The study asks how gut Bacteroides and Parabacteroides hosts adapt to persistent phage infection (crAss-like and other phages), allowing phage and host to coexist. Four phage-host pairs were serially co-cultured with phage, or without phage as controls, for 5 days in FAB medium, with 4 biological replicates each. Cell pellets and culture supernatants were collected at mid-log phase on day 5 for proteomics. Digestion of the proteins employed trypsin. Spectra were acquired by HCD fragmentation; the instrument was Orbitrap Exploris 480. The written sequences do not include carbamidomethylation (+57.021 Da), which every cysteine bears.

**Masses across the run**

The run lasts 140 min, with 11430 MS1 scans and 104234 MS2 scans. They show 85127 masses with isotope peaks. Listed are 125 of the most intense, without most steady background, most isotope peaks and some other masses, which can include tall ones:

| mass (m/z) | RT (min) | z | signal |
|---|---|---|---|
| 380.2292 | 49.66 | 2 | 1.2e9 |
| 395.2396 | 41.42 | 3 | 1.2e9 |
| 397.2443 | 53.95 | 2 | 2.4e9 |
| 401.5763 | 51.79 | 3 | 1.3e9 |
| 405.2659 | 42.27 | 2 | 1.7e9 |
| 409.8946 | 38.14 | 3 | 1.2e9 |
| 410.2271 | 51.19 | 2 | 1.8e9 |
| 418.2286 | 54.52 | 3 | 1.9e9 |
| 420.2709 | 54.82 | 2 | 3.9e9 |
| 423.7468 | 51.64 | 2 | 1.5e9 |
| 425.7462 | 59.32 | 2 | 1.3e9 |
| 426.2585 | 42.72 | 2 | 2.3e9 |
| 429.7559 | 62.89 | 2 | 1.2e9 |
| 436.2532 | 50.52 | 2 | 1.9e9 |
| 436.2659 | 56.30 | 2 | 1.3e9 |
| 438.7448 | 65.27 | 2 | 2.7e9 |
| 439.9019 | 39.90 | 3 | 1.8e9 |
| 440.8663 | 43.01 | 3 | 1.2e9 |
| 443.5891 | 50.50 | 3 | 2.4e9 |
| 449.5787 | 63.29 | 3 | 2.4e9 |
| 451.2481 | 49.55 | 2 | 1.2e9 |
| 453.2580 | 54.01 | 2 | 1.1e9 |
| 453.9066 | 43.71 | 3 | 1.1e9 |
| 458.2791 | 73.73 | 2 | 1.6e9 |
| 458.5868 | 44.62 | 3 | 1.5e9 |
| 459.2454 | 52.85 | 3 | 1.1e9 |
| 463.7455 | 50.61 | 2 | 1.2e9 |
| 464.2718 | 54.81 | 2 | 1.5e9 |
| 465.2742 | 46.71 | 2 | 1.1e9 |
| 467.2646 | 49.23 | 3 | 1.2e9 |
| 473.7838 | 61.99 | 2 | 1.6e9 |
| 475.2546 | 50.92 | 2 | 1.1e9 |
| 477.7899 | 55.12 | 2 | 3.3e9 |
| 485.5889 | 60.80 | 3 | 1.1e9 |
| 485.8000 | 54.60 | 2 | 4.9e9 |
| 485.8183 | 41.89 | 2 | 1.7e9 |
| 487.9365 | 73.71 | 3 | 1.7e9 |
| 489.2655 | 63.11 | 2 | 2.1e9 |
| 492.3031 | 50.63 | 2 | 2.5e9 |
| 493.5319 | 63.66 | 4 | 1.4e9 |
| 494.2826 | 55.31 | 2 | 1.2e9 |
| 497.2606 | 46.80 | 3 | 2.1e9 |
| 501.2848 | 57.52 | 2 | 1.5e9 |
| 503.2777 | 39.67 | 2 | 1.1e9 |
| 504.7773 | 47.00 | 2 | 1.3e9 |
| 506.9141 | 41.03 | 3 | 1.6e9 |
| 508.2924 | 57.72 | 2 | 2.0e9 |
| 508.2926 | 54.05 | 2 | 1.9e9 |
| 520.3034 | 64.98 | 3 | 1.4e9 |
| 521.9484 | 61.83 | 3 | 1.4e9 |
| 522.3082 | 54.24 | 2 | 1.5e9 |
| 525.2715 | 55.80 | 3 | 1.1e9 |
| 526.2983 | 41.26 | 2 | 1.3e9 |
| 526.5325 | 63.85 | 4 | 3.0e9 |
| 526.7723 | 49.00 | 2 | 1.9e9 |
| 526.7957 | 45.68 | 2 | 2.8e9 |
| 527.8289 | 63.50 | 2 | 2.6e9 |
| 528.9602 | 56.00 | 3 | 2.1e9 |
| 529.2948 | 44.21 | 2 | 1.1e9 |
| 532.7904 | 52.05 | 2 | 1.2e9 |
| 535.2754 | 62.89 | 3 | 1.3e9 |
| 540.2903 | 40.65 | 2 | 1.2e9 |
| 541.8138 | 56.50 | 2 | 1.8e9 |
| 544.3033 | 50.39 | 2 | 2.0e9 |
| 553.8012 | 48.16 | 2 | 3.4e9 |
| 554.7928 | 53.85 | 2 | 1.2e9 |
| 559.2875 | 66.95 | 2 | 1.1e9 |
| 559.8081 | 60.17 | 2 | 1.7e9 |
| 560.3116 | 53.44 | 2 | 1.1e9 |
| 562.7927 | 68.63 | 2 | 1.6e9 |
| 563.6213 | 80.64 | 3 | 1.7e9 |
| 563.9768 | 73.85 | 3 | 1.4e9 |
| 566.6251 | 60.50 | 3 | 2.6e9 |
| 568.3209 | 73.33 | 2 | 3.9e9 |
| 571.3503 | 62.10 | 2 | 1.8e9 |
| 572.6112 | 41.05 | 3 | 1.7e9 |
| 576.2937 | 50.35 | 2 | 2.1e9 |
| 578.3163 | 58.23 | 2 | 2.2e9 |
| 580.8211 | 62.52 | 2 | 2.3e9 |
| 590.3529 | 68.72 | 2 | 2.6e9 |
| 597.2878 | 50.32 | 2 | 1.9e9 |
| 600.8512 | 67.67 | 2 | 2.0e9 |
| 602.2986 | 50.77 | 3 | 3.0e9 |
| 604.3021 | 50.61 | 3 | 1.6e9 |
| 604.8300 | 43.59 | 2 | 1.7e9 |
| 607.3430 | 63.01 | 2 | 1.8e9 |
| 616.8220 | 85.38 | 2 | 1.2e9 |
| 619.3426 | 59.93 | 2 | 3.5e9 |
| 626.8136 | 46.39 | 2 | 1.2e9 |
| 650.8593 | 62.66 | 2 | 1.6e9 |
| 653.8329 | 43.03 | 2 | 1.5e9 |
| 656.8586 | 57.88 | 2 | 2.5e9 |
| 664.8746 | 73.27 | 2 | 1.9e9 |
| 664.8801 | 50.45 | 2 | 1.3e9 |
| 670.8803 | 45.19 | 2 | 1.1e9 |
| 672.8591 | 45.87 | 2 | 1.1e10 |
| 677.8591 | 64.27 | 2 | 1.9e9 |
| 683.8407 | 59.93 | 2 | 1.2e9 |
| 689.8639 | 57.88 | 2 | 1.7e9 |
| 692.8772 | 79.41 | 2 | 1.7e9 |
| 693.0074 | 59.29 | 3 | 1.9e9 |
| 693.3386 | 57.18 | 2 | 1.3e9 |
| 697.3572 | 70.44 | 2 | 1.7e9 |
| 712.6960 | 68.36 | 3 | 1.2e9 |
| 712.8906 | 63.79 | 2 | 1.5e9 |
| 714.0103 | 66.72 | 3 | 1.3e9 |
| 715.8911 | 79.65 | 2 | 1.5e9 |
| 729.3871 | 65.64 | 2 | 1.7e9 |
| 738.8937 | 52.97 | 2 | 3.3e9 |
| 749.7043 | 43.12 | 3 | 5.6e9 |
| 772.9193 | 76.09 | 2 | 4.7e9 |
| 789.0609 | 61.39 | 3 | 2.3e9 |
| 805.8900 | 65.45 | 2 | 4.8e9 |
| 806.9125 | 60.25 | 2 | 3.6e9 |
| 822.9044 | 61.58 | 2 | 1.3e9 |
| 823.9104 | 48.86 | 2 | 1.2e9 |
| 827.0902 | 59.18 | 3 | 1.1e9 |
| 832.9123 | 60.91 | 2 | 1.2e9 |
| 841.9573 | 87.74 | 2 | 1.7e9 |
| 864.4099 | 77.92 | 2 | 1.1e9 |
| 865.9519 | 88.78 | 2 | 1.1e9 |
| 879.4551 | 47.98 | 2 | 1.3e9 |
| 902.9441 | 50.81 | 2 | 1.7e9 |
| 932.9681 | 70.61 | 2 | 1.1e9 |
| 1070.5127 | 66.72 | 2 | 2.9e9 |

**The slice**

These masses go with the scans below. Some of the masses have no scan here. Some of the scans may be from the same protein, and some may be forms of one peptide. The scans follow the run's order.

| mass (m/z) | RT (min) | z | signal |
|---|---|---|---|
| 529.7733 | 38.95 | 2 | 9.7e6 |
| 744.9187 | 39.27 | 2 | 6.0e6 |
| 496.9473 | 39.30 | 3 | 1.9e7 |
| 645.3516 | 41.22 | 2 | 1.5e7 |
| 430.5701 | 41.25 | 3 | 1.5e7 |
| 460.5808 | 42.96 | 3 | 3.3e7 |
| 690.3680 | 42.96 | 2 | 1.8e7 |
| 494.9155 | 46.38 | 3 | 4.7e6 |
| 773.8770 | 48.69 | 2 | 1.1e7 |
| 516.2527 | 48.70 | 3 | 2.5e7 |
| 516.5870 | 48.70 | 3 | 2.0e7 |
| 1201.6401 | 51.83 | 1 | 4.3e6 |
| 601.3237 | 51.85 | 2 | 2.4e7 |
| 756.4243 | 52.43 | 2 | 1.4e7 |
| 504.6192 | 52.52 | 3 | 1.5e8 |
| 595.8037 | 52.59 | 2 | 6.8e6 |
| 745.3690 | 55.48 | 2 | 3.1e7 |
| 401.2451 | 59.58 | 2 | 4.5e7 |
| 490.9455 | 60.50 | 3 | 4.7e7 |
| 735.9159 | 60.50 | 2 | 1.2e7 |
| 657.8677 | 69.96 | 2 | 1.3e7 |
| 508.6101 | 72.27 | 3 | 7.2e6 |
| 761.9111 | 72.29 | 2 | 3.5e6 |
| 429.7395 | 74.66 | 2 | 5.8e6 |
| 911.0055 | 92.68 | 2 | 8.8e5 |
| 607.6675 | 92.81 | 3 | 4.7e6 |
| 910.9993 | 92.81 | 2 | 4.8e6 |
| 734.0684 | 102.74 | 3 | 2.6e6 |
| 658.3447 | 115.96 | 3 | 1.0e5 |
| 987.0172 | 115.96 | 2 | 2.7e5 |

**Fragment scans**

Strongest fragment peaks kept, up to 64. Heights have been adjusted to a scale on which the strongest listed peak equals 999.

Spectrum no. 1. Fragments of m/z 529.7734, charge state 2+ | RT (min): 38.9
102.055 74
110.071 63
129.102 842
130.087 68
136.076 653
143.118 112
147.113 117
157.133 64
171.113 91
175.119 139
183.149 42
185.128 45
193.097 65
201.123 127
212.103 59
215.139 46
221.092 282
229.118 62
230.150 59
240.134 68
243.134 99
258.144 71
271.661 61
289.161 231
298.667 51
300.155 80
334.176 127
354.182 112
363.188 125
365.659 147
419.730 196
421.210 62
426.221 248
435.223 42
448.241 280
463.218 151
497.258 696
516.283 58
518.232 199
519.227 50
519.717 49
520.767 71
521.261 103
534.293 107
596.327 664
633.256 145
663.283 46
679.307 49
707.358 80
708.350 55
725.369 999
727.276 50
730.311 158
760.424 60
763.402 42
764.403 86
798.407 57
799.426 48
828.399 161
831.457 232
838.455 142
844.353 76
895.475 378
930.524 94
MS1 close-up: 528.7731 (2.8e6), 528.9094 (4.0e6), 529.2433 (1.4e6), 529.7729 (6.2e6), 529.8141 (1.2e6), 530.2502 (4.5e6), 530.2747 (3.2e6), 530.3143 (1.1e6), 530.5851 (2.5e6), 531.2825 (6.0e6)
Best match: YGIEVAHNR, 99%
What each peak is: y(1) at 175.119, y(2) at 289.161, y(3) at 426.221, y(4) at 497.258, y(5) at 596.327, y(5)(2+) at 298.667, y(6) at 725.369, y(6)(2+) at 363.188, y(7) at 838.455, y(7)(2+) at 419.730, y(8) at 895.475, y(8)(2+) at 448.241, b(2) at 221.092, b(3) at 334.176, b(4) at 463.218, y(6)-18 at 707.358, y(6)-18(2+) at 354.182, a(2) at 193.097, a(4) at 435.223, parent-18(2+) at 520.767, parent-17(2+) at 521.261, int GI-28 at 143.118, int GI at 171.113, int EV-28 at 201.123, int IE-28 at 215.139, int EV at 229.118, int IE at 243.134, int GIE at 300.155, imm E at 102.055, imm H at 110.071, imm Y at 136.076
Probably mixed in: EKYIPNGGPDGGDGGR/3 at m/z 530.25, with b(2) at 258.144, b(3) at 421.210, y(6) at 518.232, b(4) at 534.293, y(7) at 633.256, y(8) at 730.311, y(10) at 844.353

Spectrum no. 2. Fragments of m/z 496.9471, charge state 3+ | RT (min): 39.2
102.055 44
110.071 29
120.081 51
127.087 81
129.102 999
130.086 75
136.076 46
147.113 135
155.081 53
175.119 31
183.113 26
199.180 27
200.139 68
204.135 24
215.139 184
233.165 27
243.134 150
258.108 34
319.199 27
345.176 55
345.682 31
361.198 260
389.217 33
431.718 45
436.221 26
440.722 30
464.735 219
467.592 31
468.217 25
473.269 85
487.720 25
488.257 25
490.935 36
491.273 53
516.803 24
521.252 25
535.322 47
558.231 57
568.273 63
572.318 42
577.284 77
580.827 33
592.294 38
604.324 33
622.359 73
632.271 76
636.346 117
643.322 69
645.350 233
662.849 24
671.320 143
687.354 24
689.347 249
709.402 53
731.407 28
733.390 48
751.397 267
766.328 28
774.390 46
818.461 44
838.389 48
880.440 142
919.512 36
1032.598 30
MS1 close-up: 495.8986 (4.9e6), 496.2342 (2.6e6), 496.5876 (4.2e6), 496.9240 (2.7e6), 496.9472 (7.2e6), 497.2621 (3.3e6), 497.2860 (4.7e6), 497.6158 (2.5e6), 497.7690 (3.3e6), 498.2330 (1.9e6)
Best match: AKEQLTKLEETAK, 99%
What each peak is: y(1) at 147.113, y(3) at 319.199, y(5) at 577.284, y(6)(2+) at 345.682, y(7) at 818.461, y(8) at 919.512, y(9) at 1032.598, y(9)(2+) at 516.803, y(10)(2+) at 580.827, y(11)(2+) at 645.350, y(12)(2+) at 709.402, y(12)(3+) at 473.269, b(2) at 200.139, b(11)(2+) at 636.346, y(1)-18 at 129.102, y(1)-17 at 130.086, y(10)-17(2+) at 572.318, b(2)-17 at 183.113, b(12)-18(2+) at 662.849, parent-17(3+) at 491.273, imm E at 102.055

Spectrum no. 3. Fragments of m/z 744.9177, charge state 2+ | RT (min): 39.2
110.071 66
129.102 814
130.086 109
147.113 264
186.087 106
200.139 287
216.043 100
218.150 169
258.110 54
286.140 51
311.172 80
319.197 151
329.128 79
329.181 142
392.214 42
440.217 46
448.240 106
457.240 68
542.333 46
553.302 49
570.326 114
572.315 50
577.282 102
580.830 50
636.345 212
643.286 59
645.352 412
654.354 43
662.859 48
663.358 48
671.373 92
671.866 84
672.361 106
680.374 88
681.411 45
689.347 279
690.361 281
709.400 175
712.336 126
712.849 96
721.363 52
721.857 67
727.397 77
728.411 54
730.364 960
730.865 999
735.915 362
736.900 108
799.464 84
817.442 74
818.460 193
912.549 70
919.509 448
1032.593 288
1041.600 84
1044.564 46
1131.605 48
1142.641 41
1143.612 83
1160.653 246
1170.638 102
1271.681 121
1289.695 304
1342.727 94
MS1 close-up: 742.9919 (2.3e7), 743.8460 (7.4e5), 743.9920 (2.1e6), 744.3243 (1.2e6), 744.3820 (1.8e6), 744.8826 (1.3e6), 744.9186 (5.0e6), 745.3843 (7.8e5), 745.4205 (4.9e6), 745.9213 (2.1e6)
Same neutral mass as scan 2, at another charge and at about the same time. Recurring here: scan 2's y(3), y(5), y(7), y(8), y(9), y(10)(2+), y(11)(2+) and y(12)(2+).
Best match: AKEQLTKLEETAK, 99%
What each peak is: y(1) at 147.113, y(2) at 218.150, y(3) at 319.197, y(4) at 448.240, y(5) at 577.282, y(6) at 690.361, y(7) at 818.460, y(8) at 919.509, y(9) at 1032.593, y(10) at 1160.653, y(10)(2+) at 580.830, y(11) at 1289.695, y(11)(2+) at 645.352, y(12)(2+) at 709.400, b(2) at 200.139, b(3) at 329.181, b(4) at 457.240, b(5) at 570.326, b(6) at 671.373, b(7) at 799.464, b(8) at 912.549, b(9) at 1041.600, b(10) at 1170.638, b(11) at 1271.681, b(11)(2+) at 636.345, b(12) at 1342.727, b(12)(2+) at 671.866, y(1)-18 at 129.102, y(1)-17 at 130.086, y(6)-18 at 672.361, y(10)-18 at 1142.641, y(10)-17(2+) at 572.315, b(3)-18 at 311.172, b(4)-17 at 440.217, b(5)-17 at 553.302, b(12)-18(2+) at 662.859, a(5) at 542.333, parent-18(2+) at 735.915, int EQ at 258.110, b(12)-18(2+)+i at 663.358

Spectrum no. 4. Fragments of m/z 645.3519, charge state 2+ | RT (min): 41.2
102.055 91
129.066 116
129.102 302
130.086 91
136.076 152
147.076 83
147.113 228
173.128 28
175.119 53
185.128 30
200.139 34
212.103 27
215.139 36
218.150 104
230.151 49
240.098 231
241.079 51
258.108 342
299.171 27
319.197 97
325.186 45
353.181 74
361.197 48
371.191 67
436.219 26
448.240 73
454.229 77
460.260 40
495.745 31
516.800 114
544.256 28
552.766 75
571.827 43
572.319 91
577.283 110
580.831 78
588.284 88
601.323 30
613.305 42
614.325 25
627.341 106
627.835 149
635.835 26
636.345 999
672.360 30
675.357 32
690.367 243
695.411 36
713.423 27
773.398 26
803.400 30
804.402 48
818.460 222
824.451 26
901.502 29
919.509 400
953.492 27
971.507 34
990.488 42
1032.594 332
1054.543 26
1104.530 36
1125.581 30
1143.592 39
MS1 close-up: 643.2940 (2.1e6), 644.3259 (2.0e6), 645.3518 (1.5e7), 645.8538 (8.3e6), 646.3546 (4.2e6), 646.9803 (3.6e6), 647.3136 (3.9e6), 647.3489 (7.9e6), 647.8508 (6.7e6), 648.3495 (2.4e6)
Relative to scan 2, the neutral mass is about 199.13 Da lighter. Shared peaks include that scan's y(1), y(3), y(5), y(7), y(8), y(9), y(9)(2+) and y(10)(2+).
Best match: EQLTKLEETAK, 99%
What each peak is: y(1) at 147.113, y(2) at 218.150, y(3) at 319.197, y(4) at 448.240, y(5) at 577.283, y(6) at 690.367, y(7) at 818.460, y(8) at 919.509, y(8)(2+) at 460.260, y(9) at 1032.594, y(9)(2+) at 516.800, y(10)(2+) at 580.831, b(2) at 258.108, b(3) at 371.191, b(6) at 713.423, b(8) at 971.507, b(10) at 1143.592, y(1)-18 at 129.102, y(1)-17 at 130.086, y(2)-18 at 200.139, y(6)-18 at 672.360, y(8)-18 at 901.502, y(10)-18(2+) at 571.827, y(10)-17(2+) at 572.319, b(2)-18 at 240.098, b(2)-17 at 241.079, b(3)-18 at 353.181, b(4)-18 at 454.229, b(6)-18 at 695.411, b(7)-18 at 824.451, b(8)-18 at 953.492, b(9)-18 at 1054.543, b(10)-18 at 1125.581, a(1) at 102.055, parent-18(2+) at 636.345, int LT at 215.139, int TK at 230.151

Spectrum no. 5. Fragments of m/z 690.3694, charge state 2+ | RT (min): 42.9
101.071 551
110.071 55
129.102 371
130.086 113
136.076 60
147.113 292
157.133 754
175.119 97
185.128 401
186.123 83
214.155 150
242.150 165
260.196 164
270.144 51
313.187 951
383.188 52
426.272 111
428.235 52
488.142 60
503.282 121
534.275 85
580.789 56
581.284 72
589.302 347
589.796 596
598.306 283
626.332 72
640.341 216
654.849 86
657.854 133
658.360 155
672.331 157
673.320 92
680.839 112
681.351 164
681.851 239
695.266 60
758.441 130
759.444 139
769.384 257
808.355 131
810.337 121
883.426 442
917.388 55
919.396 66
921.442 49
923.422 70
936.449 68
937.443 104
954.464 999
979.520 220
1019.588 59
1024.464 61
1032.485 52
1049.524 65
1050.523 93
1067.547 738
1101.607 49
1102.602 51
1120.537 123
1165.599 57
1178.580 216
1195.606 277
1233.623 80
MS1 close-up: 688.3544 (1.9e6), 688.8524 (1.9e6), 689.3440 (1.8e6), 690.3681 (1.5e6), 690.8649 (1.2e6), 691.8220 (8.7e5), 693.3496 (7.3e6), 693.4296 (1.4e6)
Best match: AIQIANEHNELK, 99%
What each peak is: y(1) at 147.113, y(2) at 260.196, y(4) at 503.282, y(5) at 640.341, y(6) at 769.384, y(7) at 883.426, y(8) at 954.464, y(9) at 1067.547, y(9)(2+) at 534.275, y(10) at 1195.606, y(10)(2+) at 598.306, y(11)(2+) at 654.849, b(2) at 185.128, b(3) at 313.187, b(4) at 426.272, b(10) at 1120.537, b(11) at 1233.623, y(1)-18 at 129.102, y(1)-17 at 130.086, y(8)-18 at 936.449, y(8)-17 at 937.443, y(9)-17 at 1050.523, y(10)-17 at 1178.580, y(10)-18(2+) at 589.302, y(10)-17(2+) at 589.796, a(2) at 157.133, parent-17(2+) at 681.851, int IQ-28 at 214.155, int IQ at 242.150, imm Q at 101.071, imm H at 110.071

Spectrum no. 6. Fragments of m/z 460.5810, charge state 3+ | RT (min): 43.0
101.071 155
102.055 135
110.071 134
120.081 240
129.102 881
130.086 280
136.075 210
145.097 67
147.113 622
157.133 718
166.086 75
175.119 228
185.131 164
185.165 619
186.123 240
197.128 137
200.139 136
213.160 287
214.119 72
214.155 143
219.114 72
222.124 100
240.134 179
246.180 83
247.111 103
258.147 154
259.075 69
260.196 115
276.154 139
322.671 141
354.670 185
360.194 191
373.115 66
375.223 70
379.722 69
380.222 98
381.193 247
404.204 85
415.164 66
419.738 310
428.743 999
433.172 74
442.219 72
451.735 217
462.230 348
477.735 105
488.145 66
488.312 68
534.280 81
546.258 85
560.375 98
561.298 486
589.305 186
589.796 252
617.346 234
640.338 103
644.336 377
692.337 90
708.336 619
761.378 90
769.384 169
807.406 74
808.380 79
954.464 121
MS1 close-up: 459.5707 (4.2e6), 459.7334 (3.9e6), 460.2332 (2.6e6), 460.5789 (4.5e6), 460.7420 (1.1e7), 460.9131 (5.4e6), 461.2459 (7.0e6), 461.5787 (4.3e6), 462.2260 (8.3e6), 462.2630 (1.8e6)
Same neutral mass as scan 5, at another charge and at about the same time. Shared peaks include scan 5's b(2), y(1), y(2), y(5), y(6), y(8) and y(9)(2+).
Best match: AIQIANEHNELK, 99%
What each peak is: y(1) at 147.113, y(2) at 260.196, y(5) at 640.338, y(6) at 769.384, y(7)(2+) at 442.219, y(8) at 954.464, y(8)(2+) at 477.735, y(9)(2+) at 534.280, b(2) at 185.131, y(1)-18 at 129.102, y(1)-17 at 130.086, y(10)-18(2+) at 589.305, y(10)-17(2+) at 589.796, a(2) at 157.133, imm Q at 101.071, imm E at 102.055, imm H at 110.071

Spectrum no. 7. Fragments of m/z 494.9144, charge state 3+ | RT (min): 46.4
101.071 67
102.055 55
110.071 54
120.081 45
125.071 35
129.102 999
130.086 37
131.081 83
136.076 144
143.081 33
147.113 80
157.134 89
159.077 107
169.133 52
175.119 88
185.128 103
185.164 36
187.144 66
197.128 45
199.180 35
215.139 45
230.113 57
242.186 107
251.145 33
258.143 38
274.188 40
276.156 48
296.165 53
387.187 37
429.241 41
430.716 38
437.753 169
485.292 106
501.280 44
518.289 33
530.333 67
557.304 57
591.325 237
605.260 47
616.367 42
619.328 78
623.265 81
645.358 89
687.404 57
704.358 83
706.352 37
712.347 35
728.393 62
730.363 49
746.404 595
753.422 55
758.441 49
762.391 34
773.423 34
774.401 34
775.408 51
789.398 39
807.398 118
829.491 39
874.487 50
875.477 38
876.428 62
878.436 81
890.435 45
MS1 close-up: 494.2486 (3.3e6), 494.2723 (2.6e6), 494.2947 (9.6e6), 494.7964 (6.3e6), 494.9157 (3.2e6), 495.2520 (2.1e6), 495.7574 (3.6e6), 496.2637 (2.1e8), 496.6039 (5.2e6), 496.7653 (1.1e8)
Best match: KYDESLQTIEEK, 90%
What each peak is: y(1) at 147.113, y(2) at 276.156, y(5) at 619.328, b(5) at 623.265, y(1)-18 at 129.102, y(1)-17 at 130.086, y(2)-18 at 258.143, y(3)-18 at 387.187, y(6)-17 at 730.363, b(5)-18 at 605.260, imm Q at 101.071, imm E at 102.055, imm Y at 136.076

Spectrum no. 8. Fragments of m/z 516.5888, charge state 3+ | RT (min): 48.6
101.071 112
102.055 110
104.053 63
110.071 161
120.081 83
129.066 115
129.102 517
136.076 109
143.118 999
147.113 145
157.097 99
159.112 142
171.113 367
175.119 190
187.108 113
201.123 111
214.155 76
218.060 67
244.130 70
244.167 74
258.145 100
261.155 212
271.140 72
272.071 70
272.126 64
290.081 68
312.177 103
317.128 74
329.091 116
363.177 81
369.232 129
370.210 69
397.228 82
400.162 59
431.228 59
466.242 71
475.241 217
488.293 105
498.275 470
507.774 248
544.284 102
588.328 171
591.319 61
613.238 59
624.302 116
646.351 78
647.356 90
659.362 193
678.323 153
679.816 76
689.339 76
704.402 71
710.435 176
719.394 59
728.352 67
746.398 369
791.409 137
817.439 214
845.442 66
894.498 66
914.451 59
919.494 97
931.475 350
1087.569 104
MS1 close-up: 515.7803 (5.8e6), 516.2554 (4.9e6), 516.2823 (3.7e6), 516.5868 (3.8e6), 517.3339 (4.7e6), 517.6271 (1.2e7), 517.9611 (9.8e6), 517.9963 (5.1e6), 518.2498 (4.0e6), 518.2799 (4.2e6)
Best match: AVECGVNASALYHR with an M+1 precursor, 99%
What each peak is: y(1) at 175.119, y(2) at 312.177, y(3) at 475.241, y(4) at 588.328, y(5) at 659.362, y(6) at 746.398, y(7) at 817.439, y(8) at 931.475, y(8)(2+) at 466.242, y(10) at 1087.569, y(10)(2+) at 544.284, y(11)(2+) at 624.302, b(2) at 171.113, y(8)-17 at 914.451, y(12)-18(2+) at 679.816, a(2) at 143.118, int GV-28 at 129.102, int GV at 157.097, int CG at 218.060, int GVN at 271.140, int EC-18 at 272.071, int EC at 290.081, int CGV at 317.128, imm E at 102.055, imm H at 110.071, imm Y at 136.076

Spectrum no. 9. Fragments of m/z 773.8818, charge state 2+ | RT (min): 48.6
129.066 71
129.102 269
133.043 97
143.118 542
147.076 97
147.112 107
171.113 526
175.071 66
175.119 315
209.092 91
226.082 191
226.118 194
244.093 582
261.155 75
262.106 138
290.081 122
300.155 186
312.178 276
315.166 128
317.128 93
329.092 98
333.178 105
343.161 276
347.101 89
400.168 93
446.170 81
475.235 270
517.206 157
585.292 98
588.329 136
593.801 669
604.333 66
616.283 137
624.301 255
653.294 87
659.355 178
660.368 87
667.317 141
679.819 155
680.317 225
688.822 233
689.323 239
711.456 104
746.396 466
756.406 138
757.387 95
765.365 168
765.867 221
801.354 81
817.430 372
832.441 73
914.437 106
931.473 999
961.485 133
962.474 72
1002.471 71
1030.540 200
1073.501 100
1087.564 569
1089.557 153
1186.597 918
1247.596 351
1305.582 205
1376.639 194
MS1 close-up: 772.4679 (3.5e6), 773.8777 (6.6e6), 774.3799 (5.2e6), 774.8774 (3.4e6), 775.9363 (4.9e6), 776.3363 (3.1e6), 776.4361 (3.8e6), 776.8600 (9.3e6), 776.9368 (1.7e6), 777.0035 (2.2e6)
Best match: AVECGVNASALYHR, 90%
What each peak is: y(1) at 175.119, y(2) at 312.178, y(4) at 588.329, y(6) at 746.396, y(7) at 817.430, y(8) at 931.473, y(9) at 1030.540, y(10) at 1087.564, y(11) at 1247.596, y(11)(2+) at 624.301, y(12) at 1376.639, y(12)(2+) at 688.822, b(2) at 171.113, b(3) at 300.155, b(5) at 517.206, b(8) at 801.354, y(12)-18(2+) at 679.819, a(2) at 143.118, parent-17(2+) at 765.365, int EC at 290.081, int CGV at 317.128, int ECG-18 at 329.092, int ECG at 347.101, int VECG at 446.170, imm C(cam) at 133.043, y(12)-18(2+)+i at 680.317, y(12)(2+)+i at 689.323, parent-17(2+)+i at 765.867

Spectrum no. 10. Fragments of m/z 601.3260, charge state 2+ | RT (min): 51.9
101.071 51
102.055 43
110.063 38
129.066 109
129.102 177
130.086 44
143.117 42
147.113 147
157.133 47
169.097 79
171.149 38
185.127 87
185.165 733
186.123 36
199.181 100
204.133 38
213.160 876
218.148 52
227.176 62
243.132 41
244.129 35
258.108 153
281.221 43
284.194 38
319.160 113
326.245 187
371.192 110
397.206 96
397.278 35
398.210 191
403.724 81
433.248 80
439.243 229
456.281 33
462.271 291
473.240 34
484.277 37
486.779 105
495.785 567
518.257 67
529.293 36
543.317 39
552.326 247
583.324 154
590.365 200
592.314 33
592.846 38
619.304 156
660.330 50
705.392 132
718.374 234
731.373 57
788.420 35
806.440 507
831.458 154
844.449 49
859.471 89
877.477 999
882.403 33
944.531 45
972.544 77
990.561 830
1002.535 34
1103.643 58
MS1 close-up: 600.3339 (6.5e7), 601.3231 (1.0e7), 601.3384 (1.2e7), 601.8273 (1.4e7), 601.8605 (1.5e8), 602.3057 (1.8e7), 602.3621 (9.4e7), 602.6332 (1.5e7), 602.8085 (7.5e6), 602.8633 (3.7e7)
Best match: GAELLVTGGEQK, 90%
What each peak is: y(1) at 147.113, y(5) at 518.257, y(6) at 619.304, y(7) at 718.374, y(8) at 831.458, b(2) at 129.066, b(3) at 258.108, b(4) at 371.192, b(5) at 484.277, y(1)-18 at 129.102, y(1)-17 at 130.086, a(2) at 101.071, a(5) at 456.281, parent-18(2+) at 592.314, imm E at 102.055
Probably mixed in: VLIATDKPFAK/2 at m/z 601.86, with b(2) at 213.160, y(2) at 218.148, b(3) at 326.245, b(4) at 397.278, y(4) at 462.271, y(5) at 590.365, y(6) at 705.392, y(7) at 806.440, y(8) at 877.477, y(9) at 990.561, y(10) at 1103.643

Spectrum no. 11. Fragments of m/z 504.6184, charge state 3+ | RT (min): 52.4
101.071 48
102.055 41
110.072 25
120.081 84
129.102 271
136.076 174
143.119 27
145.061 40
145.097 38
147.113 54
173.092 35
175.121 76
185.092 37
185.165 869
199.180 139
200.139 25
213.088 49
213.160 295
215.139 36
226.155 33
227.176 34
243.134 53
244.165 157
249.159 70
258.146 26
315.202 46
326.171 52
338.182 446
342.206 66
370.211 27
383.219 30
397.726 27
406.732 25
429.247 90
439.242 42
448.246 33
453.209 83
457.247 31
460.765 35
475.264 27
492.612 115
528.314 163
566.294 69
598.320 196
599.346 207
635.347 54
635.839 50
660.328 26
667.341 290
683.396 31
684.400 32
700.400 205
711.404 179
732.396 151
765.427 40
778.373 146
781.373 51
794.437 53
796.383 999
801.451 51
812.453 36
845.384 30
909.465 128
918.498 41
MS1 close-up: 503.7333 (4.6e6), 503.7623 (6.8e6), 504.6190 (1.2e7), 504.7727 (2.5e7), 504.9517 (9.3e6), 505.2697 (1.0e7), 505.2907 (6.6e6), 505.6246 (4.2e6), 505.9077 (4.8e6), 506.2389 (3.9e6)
Best match: SGLKPDITTAVNAPK, 99%
What each peak is: y(1) at 147.113, y(2) at 244.165, y(3) at 315.202, y(4) at 429.247, y(5) at 528.314, y(6) at 599.346, y(7) at 700.400, y(8) at 801.451, y(13)(2+) at 684.400, b(2) at 145.061, b(3) at 258.146, b(6) at 598.320, b(7) at 711.404, b(8) at 812.453, b(8)(2+) at 406.732, y(1)-18 at 129.102, y(2)-18 at 226.155, b(8)-18 at 794.437, b(8)-18(2+) at 397.726, b(9)-18(2+) at 448.246, int PDI at 326.171
Probably mixed in: VIETIDYR/2 at m/z 504.77, with y(1) at 175.121, b(2) at 213.160, y(2) at 338.182, y(3) at 453.209, y(4) at 566.294, y(5) at 667.341, y(6) at 796.383, y(7) at 909.465

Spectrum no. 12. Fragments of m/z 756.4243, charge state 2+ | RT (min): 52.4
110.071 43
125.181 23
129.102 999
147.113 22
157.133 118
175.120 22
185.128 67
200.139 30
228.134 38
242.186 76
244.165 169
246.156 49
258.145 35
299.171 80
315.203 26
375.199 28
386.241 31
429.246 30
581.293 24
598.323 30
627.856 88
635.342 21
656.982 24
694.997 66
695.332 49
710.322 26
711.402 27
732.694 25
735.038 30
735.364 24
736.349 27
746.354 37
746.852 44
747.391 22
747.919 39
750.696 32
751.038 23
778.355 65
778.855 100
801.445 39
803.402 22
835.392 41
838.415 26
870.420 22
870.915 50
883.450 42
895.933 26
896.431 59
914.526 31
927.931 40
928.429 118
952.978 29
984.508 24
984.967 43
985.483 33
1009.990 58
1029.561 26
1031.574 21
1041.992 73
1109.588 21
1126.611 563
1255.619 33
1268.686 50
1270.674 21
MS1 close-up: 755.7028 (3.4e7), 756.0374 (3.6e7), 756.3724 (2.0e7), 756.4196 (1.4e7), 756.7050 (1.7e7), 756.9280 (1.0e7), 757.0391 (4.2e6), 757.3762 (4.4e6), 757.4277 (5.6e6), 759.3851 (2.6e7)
Same neutral mass as scan 11, at another charge and at about the same time. The peaks in common include scan 11's b(3), b(6), b(7), y(1), y(2), y(3), y(4) and y(8).
Best match: SGLKPDITTAVNAPK, 99%
What each peak is: y(1) at 147.113, y(2) at 244.165, y(3) at 315.203, y(4) at 429.246, y(8) at 801.445, y(9) at 914.526, y(10) at 1029.561, y(11) at 1126.611, y(12)(2+) at 627.856, b(3) at 258.145, b(4) at 386.241, b(6) at 598.323, b(7) at 711.402, b(13) at 1268.686, y(1)-18 at 129.102, y(11)-17 at 1109.588, b(6)-17 at 581.293, parent-17(2+) at 747.919

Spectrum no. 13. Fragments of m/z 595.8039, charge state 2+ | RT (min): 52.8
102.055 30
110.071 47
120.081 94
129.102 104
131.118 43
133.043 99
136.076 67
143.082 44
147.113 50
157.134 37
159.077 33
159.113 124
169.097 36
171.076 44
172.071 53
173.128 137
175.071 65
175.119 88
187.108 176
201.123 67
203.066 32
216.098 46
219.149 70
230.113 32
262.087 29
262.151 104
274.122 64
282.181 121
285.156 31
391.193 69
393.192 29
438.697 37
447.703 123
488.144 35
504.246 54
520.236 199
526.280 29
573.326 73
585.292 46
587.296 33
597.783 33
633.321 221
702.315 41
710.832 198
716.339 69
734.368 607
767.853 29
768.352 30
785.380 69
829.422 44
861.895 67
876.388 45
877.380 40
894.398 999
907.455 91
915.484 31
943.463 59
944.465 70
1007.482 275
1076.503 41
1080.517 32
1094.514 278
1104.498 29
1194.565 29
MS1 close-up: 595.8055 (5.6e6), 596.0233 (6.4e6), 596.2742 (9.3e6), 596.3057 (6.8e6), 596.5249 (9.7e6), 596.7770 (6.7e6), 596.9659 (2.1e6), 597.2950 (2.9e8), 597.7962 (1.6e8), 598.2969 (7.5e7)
Best match: not identified

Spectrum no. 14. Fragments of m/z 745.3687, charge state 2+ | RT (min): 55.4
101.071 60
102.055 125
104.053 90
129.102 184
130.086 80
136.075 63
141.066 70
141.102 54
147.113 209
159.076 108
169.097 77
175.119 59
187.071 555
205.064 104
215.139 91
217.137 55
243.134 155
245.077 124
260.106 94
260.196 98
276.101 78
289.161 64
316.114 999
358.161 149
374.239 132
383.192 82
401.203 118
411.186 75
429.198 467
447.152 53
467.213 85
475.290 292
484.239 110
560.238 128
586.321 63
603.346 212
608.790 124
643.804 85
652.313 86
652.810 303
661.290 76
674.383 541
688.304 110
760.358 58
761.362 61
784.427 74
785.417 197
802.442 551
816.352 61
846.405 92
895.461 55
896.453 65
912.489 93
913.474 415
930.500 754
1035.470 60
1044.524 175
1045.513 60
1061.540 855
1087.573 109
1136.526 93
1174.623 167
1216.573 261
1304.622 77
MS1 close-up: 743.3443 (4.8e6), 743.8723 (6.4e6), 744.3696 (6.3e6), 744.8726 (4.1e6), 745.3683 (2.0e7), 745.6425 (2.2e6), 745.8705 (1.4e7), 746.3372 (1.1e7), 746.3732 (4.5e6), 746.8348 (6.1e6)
Best match: ADELMQQAQTNLK, 99%
What each peak is: y(1) at 147.113, y(2) at 260.196, y(3) at 374.239, y(4) at 475.290, y(5) at 603.346, y(6) at 674.383, y(7) at 802.442, y(8) at 930.500, y(9) at 1061.540, y(10) at 1174.623, b(2) at 187.071, b(3) at 316.114, b(4) at 429.198, b(5) at 560.238, b(7) at 816.352, y(1)-18 at 129.102, y(1)-17 at 130.086, y(5)-17 at 586.321, y(7)-18 at 784.427, y(7)-17 at 785.417, y(8)-18 at 912.489, y(8)-17 at 913.474, b(4)-18 at 411.186, a(2) at 159.076, a(4) at 401.203, int EL-28 at 215.139, int EL at 243.134, int DE at 245.077, int MQ at 260.106, int DEL at 358.161, imm Q at 101.071, imm E at 102.055, imm M at 104.053

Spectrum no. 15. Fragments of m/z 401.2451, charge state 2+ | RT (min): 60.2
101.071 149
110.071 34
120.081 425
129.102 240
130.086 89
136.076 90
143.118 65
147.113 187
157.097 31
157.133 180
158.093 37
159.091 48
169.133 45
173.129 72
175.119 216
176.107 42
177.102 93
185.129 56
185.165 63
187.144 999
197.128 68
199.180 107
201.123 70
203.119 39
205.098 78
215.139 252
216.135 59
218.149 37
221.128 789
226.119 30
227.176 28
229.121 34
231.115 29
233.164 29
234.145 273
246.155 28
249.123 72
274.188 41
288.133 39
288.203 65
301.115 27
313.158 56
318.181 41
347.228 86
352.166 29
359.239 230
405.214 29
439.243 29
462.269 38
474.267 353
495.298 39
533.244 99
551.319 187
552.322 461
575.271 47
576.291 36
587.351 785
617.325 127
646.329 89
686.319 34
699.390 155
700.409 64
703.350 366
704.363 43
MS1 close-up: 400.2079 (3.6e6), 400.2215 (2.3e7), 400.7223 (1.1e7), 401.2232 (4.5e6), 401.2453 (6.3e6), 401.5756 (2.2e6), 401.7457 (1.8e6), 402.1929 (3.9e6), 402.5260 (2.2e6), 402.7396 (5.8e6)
Best match: TLIDIAR, 80%; or anything else, 20%
What each peak is: y(1) at 175.119, y(2) at 246.155, y(3) at 359.239, y(4) at 474.267, y(5) at 587.351, b(2) at 215.139, y(1)-17 at 158.093, y(4)-17(2+) at 229.121, b(2)-18 at 197.128, a(2) at 187.144

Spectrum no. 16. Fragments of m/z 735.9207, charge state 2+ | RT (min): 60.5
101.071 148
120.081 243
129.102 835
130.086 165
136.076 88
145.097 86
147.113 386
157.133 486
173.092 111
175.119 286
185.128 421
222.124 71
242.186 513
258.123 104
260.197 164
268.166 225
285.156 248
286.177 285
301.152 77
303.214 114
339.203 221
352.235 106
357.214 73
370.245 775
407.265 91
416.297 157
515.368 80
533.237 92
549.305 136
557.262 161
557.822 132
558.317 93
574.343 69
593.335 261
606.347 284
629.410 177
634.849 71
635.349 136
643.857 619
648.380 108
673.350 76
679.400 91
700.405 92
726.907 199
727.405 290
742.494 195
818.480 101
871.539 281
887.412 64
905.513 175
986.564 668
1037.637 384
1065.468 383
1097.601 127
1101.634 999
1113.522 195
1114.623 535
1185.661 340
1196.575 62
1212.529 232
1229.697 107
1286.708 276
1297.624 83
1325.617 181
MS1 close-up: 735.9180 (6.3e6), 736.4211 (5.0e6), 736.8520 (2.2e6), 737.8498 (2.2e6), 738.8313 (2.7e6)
Best match: ALTAQDELNVLKR, 99%
What each peak is: y(1) at 175.119, y(2) at 303.214, y(3) at 416.297, y(4) at 515.368, y(5) at 629.410, y(6) at 742.494, y(7) at 871.539, y(8) at 986.564, y(9) at 1114.623, y(10) at 1185.661, y(10)(2+) at 593.335, y(11) at 1286.708, y(11)(2+) at 643.857, y(12)(2+) at 700.405, b(2) at 185.128, b(3) at 286.177, b(4) at 357.214, y(9)-17 at 1097.601, y(9)-17(2+) at 549.305, y(11)-18(2+) at 634.849, y(11)-17(2+) at 635.349, b(3)-18 at 268.166, b(4)-18 at 339.203, a(2) at 157.133, parent-18(2+) at 726.907, parent-17(2+) at 727.405, int TA-28 at 145.097, int TA at 173.092, int LK at 242.186, int TAQ at 301.152, imm Q at 101.071
Probably mixed in: LYREEQMDFLK/2 at m/z 736.37, with y(1) at 147.113, y(2) at 260.197, y(3) at 407.265, b(8) at 1065.468, b(9) at 1212.529, b(10) at 1325.617

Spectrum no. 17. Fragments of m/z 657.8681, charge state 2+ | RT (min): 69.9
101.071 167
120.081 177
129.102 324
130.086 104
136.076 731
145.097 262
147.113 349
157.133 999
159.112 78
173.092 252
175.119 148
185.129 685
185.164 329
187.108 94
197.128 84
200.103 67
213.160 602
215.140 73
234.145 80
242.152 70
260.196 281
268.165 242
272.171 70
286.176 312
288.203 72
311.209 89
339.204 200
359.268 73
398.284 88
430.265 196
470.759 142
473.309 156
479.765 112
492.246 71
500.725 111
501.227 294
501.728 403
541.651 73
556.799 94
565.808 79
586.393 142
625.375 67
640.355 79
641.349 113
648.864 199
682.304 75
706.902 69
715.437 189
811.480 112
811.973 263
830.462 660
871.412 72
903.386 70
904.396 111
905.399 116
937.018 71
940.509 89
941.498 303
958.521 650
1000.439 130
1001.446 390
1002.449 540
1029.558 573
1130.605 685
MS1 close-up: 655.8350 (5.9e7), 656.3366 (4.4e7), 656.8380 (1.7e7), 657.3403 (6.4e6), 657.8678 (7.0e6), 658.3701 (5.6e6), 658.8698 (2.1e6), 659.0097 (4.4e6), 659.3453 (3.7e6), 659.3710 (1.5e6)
Relative to scan 16, the neutral mass is about 156.11 Da lighter. The peaks in common include that scan's b(2) and b(3). Moved by the same mass: scan 16's y(2) to 147.113 (y(1) here), y(3) to 260.196 (y(2) here), y(4) to 359.268 (y(3) here), y(5) to 473.309 (y(4) here), y(6) to 586.393 (y(5) here).
Best match: ALTAQDELNVLK, 99%
What each peak is: y(1) at 147.113, y(2) at 260.196, y(3) at 359.268, y(4) at 473.309, y(5) at 586.393, y(6) at 715.437, y(7) at 830.462, y(8) at 958.521, y(8)(2+) at 479.765, y(9) at 1029.558, y(10) at 1130.605, y(10)(2+) at 565.808, b(2) at 185.129, b(3) at 286.176, y(1)-18 at 129.102, y(1)-17 at 130.086, y(8)-18 at 940.509, y(8)-17 at 941.498, y(8)-18(2+) at 470.759, y(10)-18(2+) at 556.799, b(3)-18 at 268.165, b(4)-18 at 339.204, a(2) at 157.133, parent-18(2+) at 648.864, int TA-28 at 145.097, int TA at 173.092, int VL-28 at 185.164, int LT-18 at 197.128, int AQ at 200.103, int VL at 213.160, int LT at 215.140, imm Q at 101.071

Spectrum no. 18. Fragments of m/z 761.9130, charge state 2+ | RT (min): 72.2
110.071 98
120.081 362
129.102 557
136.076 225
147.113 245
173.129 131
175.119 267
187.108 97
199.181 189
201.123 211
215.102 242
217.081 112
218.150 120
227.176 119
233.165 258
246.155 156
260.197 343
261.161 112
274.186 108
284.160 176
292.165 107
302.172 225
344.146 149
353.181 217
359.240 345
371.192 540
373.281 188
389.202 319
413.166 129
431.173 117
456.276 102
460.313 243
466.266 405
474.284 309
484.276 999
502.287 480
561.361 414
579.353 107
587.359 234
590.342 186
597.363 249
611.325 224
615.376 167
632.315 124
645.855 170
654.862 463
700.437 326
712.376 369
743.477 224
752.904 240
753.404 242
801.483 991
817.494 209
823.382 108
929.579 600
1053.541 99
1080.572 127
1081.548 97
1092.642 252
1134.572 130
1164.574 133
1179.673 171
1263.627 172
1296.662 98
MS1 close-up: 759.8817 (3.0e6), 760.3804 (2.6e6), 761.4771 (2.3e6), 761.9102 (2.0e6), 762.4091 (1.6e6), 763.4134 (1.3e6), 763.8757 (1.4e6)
Best match: VDESYKTLIDIAR, 99%
What each peak is: y(1) at 175.119, y(2) at 246.155, y(3) at 359.240, y(6) at 700.437, y(7) at 801.483, y(8) at 929.579, y(9) at 1092.642, y(10) at 1179.673, y(10)(2+) at 590.342, y(11)(2+) at 654.862, y(12)(2+) at 712.376, b(2) at 215.102, b(3) at 344.146, b(4) at 431.173, b(7) at 823.382, b(10) at 1164.574, y(11)-18(2+) at 645.855, b(4)-18 at 413.166, a(2) at 187.108, parent-18(2+) at 752.904, imm Y at 136.076, parent-18(2+)+i at 753.404

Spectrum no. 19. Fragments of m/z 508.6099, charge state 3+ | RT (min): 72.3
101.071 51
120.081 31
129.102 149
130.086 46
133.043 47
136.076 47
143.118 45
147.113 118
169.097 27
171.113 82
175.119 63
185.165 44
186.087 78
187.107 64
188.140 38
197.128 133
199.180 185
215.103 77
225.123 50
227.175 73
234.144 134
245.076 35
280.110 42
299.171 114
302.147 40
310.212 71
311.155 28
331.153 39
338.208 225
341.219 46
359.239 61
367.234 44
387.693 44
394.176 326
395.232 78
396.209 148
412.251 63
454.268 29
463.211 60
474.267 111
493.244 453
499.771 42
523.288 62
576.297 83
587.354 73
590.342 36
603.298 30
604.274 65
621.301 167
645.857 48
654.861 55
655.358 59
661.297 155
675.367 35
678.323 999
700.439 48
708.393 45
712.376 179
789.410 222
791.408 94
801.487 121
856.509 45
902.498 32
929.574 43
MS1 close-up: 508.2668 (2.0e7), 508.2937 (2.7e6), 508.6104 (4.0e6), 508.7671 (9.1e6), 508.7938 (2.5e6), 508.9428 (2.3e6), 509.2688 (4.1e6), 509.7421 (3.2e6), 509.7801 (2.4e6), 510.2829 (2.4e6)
Best match: VDESYKTLIDIAR with an M+1 precursor, 99%
What each peak is: y(1) at 175.119, y(3) at 359.239, y(4) at 474.267, y(5) at 587.354, y(6) at 700.439, y(7) at 801.487, y(8) at 929.574, y(10)(2+) at 590.342, y(11)(2+) at 654.861, y(12)(2+) at 712.376, b(2) at 215.103, y(11)-18(2+) at 645.857, a(2) at 187.107, imm Y at 136.076, y(11)(2+)+i at 655.358

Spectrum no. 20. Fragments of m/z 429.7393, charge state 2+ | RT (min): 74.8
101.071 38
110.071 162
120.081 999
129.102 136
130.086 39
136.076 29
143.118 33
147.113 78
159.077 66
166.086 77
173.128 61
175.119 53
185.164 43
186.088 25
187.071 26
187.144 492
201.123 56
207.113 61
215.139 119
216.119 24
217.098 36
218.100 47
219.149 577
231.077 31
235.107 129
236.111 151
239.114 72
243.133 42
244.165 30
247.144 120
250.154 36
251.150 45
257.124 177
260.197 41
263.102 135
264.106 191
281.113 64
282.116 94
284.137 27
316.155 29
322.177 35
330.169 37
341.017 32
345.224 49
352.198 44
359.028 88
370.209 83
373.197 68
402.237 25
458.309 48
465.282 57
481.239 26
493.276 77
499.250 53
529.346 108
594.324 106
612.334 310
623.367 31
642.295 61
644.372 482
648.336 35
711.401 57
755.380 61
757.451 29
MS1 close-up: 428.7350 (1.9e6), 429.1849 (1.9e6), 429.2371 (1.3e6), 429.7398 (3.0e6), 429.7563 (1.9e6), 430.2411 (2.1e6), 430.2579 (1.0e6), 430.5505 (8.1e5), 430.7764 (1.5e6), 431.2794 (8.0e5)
Best match: FVLELHT, 99%
What each peak is: y(2) at 257.124, y(3) at 370.209, y(4) at 499.250, y(5) at 612.334, y(6) at 711.401, b(2) at 247.144, y(2)-18 at 239.114, y(3)-18 at 352.198, y(4)-18 at 481.239, y(5)-18 at 594.324, a(2) at 219.149, int LE at 243.133, int LH at 251.150, int LELH at 493.276, imm H at 110.071, imm F at 120.081
Probably mixed in: TLDALGLR/2 at m/z 429.76, with y(1) at 175.119, b(2) at 215.139, y(3) at 345.224, y(4) at 458.309, y(5) at 529.346, y(6) at 644.372, y(7) at 757.451

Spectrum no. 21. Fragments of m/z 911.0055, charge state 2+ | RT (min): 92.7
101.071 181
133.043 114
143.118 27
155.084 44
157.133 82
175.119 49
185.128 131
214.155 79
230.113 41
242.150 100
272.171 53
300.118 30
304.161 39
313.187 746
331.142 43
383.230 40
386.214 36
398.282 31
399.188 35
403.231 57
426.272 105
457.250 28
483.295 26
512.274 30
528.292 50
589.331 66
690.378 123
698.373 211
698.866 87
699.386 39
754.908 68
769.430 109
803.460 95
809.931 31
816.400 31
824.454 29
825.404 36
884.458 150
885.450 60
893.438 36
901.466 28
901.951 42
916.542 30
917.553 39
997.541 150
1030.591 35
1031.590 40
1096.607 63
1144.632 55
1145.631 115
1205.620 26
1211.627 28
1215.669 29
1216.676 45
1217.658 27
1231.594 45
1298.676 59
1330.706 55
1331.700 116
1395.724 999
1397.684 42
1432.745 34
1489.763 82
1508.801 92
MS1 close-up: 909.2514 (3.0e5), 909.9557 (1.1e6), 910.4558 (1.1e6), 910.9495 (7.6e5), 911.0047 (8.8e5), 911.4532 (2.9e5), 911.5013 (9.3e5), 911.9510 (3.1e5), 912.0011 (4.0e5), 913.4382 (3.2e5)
Best match: AIQLPSDVIDAGLAANPR, 90%
What each peak is: y(1) at 175.119, y(2) at 272.171, y(3) at 386.214, y(4) at 457.250, y(5) at 528.292, y(8) at 769.430, y(9) at 884.458, y(10) at 997.541, y(11) at 1096.607, y(12) at 1211.627, y(13) at 1298.676, y(14) at 1395.724, y(14)(2+) at 698.373, y(15) at 1508.801, y(15)(2+) at 754.908, b(2) at 185.128, b(3) at 313.187, b(4) at 426.272, b(8) at 824.454, y(16)-18(2+) at 809.931, a(2) at 157.133, int IQ-28 at 214.155, int IQ at 242.150, int PSD at 300.118, int PSDV at 399.188, int PSDVI at 512.274, imm Q at 101.071
Probably mixed in: GICGTDANNLLTSVVER/2 at m/z 909.95, with y(2) at 304.161, b(3) at 331.142, y(3) at 403.231, y(5) at 589.331, y(6) at 690.378, y(7) at 803.460, y(8) at 916.542, y(9) at 1030.591, y(10) at 1144.632, y(11) at 1215.669

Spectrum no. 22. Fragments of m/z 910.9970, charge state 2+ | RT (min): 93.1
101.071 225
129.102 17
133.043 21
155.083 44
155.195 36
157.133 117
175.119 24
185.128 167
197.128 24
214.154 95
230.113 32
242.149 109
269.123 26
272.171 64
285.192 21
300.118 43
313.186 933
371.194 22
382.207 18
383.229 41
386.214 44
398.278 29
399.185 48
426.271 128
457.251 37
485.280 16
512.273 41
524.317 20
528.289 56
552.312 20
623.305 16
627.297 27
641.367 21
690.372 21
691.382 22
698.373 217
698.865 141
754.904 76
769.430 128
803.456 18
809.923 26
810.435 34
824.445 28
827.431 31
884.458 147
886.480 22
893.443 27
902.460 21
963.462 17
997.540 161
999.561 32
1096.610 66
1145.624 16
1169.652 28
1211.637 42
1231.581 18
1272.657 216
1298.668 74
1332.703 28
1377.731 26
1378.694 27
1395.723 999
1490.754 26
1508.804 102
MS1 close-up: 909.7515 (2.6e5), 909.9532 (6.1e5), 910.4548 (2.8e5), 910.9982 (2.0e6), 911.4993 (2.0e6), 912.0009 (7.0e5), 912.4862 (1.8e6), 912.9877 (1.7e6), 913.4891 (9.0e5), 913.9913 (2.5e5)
The same precursor as scan 21 and at about the same time. The peaks in common include that scan's y(9), y(10), y(11), y(12), y(13), y(14), y(15) and y(15)(2+).
Best match: AIQLPSDVIDAGLAANPR, 99%
What each peak is: y(1) at 175.119, y(2) at 272.171, y(3) at 386.214, y(4) at 457.251, y(5) at 528.289, y(6) at 641.367, y(8) at 769.430, y(9) at 884.458, y(10) at 997.540, y(11) at 1096.610, y(12) at 1211.637, y(13) at 1298.668, y(14) at 1395.723, y(15) at 1508.804, y(15)(2+) at 754.904, b(2) at 185.128, b(3) at 313.186, b(4) at 426.271, b(8) at 824.445, y(14)-17 at 1378.694, y(16)-18(2+) at 809.923, a(2) at 157.133, a(3) at 285.192, a(4) at 398.278, int IQ-28 at 214.154, int IQ at 242.149, int PSD at 300.118, int PSDV at 399.185, int PSDVI at 512.273, int PSDVID at 627.297, imm Q at 101.071

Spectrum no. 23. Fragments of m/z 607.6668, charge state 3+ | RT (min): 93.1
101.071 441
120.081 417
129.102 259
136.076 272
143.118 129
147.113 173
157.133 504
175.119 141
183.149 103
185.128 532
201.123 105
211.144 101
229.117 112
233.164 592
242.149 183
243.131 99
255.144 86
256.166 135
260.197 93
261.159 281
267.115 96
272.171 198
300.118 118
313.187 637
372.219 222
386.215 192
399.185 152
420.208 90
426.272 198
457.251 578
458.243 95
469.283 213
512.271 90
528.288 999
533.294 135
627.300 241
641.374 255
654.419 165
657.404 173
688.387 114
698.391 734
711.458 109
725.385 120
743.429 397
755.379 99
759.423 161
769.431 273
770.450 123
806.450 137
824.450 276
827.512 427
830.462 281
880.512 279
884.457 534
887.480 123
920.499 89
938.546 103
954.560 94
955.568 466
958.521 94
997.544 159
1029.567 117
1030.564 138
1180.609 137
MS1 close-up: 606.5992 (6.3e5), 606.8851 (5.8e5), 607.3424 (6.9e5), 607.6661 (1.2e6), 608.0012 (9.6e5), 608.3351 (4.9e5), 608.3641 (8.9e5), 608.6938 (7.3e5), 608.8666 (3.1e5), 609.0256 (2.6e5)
The same neutral mass as scan 22, at another charge and at about the same time. The peaks in common include that scan's y(2), y(3), y(4), y(5), y(6), y(8), y(9) and y(10).
Best match: AIQLPSDVIDAGLAANPR, 99%
What each peak is: y(1) at 175.119, y(2) at 272.171, y(3) at 386.215, y(4) at 457.251, y(5) at 528.288, y(6) at 641.374, y(7) at 698.391, y(8) at 769.431, y(9) at 884.457, y(10) at 997.544, b(2) at 185.128, b(3) at 313.187, b(4) at 426.272, b(7) at 725.385, b(8) at 824.450, b(12) at 1180.609, y(2)-17 at 255.144, b(9)-17 at 920.499, a(2) at 157.133, int LP-28 at 183.149, int ID-28 at 201.123, int LP at 211.144, int ID at 229.117, int IQ at 242.149, int LAA at 256.166, int PSD at 300.118, int PSDV at 399.185, int PSDVI at 512.271, int PSDVID at 627.300, imm Q at 101.071

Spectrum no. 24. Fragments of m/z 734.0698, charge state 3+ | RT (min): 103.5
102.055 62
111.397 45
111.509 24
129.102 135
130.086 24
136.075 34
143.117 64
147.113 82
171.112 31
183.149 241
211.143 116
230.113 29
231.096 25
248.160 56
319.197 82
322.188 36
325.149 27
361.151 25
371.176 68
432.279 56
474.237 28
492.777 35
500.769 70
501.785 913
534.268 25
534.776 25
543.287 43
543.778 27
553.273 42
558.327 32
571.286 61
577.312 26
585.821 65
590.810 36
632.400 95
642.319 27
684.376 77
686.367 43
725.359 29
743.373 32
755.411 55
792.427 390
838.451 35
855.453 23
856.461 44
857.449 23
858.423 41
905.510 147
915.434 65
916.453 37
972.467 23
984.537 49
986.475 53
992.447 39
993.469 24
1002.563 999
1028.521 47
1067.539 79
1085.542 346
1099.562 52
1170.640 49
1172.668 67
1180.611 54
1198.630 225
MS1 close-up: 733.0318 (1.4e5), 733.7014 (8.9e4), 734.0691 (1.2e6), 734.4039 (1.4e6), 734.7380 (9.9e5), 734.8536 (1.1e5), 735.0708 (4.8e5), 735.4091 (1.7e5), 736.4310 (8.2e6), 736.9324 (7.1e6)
Best match: VKDLTEGDGLGLPICSLIATK, 99%
What each peak is: y(1) at 147.113, y(2) at 248.160, y(3) at 319.197, y(4) at 432.279, y(6) at 632.400, y(7) at 792.427, y(8) at 905.510, y(9) at 1002.563, y(9)(2+) at 501.785, y(10)(2+) at 558.327, y(11) at 1172.668, b(6) at 686.367, b(8) at 858.423, b(9) at 915.434, b(10) at 1028.521, b(11) at 1085.542, b(12) at 1198.630, y(1)-18 at 129.102, y(1)-17 at 130.086, y(9)-18(2+) at 492.777, b(2)-17 at 211.143, b(11)-18 at 1067.539, b(11)-18(2+) at 534.268, b(12)-18 at 1180.611, b(12)-18(2+) at 590.810, a(12) at 1170.640, int GL-28 at 143.117, int GL at 171.112, int TE at 231.096, int ICS at 361.151, int PIC at 371.176, int ICSL at 474.237, int PICSL at 571.286, int PICSLI at 684.376, imm E at 102.055

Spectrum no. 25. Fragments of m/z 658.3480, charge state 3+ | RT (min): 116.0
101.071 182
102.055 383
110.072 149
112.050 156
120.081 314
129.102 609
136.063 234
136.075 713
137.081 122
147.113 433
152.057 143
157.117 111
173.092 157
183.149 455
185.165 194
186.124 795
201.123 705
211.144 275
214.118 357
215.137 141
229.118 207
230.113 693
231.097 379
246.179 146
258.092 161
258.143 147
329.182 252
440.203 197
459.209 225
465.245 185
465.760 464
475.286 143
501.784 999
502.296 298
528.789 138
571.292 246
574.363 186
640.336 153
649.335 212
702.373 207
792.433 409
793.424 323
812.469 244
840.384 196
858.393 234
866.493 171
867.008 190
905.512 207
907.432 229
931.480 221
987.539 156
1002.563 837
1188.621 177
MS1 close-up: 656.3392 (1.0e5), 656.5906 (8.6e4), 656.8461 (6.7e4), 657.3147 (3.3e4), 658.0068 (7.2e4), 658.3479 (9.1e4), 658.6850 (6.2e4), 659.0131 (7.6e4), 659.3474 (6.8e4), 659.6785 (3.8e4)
Against scan 24, the neutral mass is about 227.17 Da lighter. Shared peaks include that scan's y(1), y(7), y(8), y(9) and y(9)(2+). Shifted by that mass: scan 24's b(6) to 459.209 (b(4) here), b(11) to 858.393 (b(9) here).
Best match: DLTEGDGLGLPICSLIATK, 90%
What each peak is: y(1) at 147.113, y(7) at 792.433, y(8) at 905.512, y(9) at 1002.563, y(9)(2+) at 501.784, b(2) at 229.118, b(4) at 459.209, b(9) at 858.393, y(1)-18 at 129.102, b(9)-18 at 840.384, a(2) at 201.123, int PICSL at 571.292, imm E at 102.055

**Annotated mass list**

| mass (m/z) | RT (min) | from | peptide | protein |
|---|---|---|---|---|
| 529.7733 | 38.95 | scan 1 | YGIEVAHNR | SusD family protein (A0A6N2R4E4) |
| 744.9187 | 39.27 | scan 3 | AKEQLTKLEETAK | histidine kinase (A0A412Y7Q9) |
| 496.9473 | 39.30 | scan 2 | AKEQLTKLEETAK | histidine kinase (A0A412Y7Q9) |
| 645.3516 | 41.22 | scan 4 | EQLTKLEETAK | histidine kinase (A0A412Y7Q9) |
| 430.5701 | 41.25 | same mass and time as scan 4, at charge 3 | EQLTKLEETAK | histidine kinase (A0A412Y7Q9) |
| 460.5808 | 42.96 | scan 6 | AIQIANEHNELK | histidine kinase (A0A412Y7Q9) |
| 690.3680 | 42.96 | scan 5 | AIQIANEHNELK | histidine kinase (A0A412Y7Q9) |
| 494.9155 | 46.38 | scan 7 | KYDESLQTIEEK | histidine kinase (A0A412Y7Q9) |
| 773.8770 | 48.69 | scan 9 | AVECGVNASALYHR | histidine kinase (A0A412Y7Q9) |
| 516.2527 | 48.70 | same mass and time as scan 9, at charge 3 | AVECGVNASALYHR | histidine kinase (A0A412Y7Q9) |
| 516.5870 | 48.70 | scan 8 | AVECGVNASALYHR with an M+1 precursor | histidine kinase (A0A412Y7Q9) |
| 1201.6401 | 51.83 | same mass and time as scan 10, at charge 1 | GAELLVTGGEQK | histidine kinase (A0A412Y7Q9) |
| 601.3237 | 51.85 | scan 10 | GAELLVTGGEQK | histidine kinase (A0A412Y7Q9) |
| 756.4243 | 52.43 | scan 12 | SGLKPDITTAVNAPK | histidine kinase (A0A412Y7Q9) |
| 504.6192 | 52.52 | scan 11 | SGLKPDITTAVNAPK | histidine kinase (A0A412Y7Q9) |
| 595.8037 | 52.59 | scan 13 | no label | - |
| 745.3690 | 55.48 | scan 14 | ADELMQQAQTNLK | histidine kinase (A0A412Y7Q9) |
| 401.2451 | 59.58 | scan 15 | TLIDIAR (uncertain) | histidine kinase (A0A412Y7Q9), if the peptide is right |
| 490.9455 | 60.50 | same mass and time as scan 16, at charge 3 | ALTAQDELNVLKR | histidine kinase (A0A412Y7Q9) |
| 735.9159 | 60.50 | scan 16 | ALTAQDELNVLKR | histidine kinase (A0A412Y7Q9) |
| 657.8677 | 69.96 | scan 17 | ALTAQDELNVLK | histidine kinase (A0A412Y7Q9) |
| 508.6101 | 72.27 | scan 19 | VDESYKTLIDIAR with an M+1 precursor | histidine kinase (A0A412Y7Q9) |
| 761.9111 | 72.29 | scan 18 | VDESYKTLIDIAR | histidine kinase (A0A412Y7Q9) |
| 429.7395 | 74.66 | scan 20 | FVLELHT | histidine kinase (A0A412Y7Q9) |
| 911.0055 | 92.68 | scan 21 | AIQLPSDVIDAGLAANPR | SusD family protein (A0A6N2R4E4) |
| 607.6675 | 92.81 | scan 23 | AIQLPSDVIDAGLAANPR | SusD family protein (A0A6N2R4E4) |
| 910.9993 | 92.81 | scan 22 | AIQLPSDVIDAGLAANPR | SusD family protein (A0A6N2R4E4) |
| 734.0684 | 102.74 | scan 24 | VKDLTEGDGLGLPICSLIATK | histidine kinase (A0A412Y7Q9) |
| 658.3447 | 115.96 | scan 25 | DLTEGDGLGLPICSLIATK | histidine kinase (A0A412Y7Q9) |
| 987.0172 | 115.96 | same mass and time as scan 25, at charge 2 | DLTEGDGLGLPICSLIATK | histidine kinase (A0A412Y7Q9) |

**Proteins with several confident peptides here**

- Scans 1, 21, 22 and 23: 2 peptides of SusD family protein (BILFYP9_00445, A0A6N2R4E4, Bacteroides intestinalis). These scans cover residues 493-501 and 517-534 of its 534 residues.
- Scans 2, 3, 4, 5, 6, 7, 8, 9, 10, 11, 12, 14, 16, 17, 18, 19, 20, 24 and 25: 14 peptides of histidine kinase (DWW10_12310, A0A412Y7Q9, Bacteroides intestinalis). These scans cover residues 26-38, 65-78, 91-102, 131-143, 191-203, 227-251, 296-307, 376-390, 459-479 and 496-502 of its 502 residues. Scan 15 may belong here too.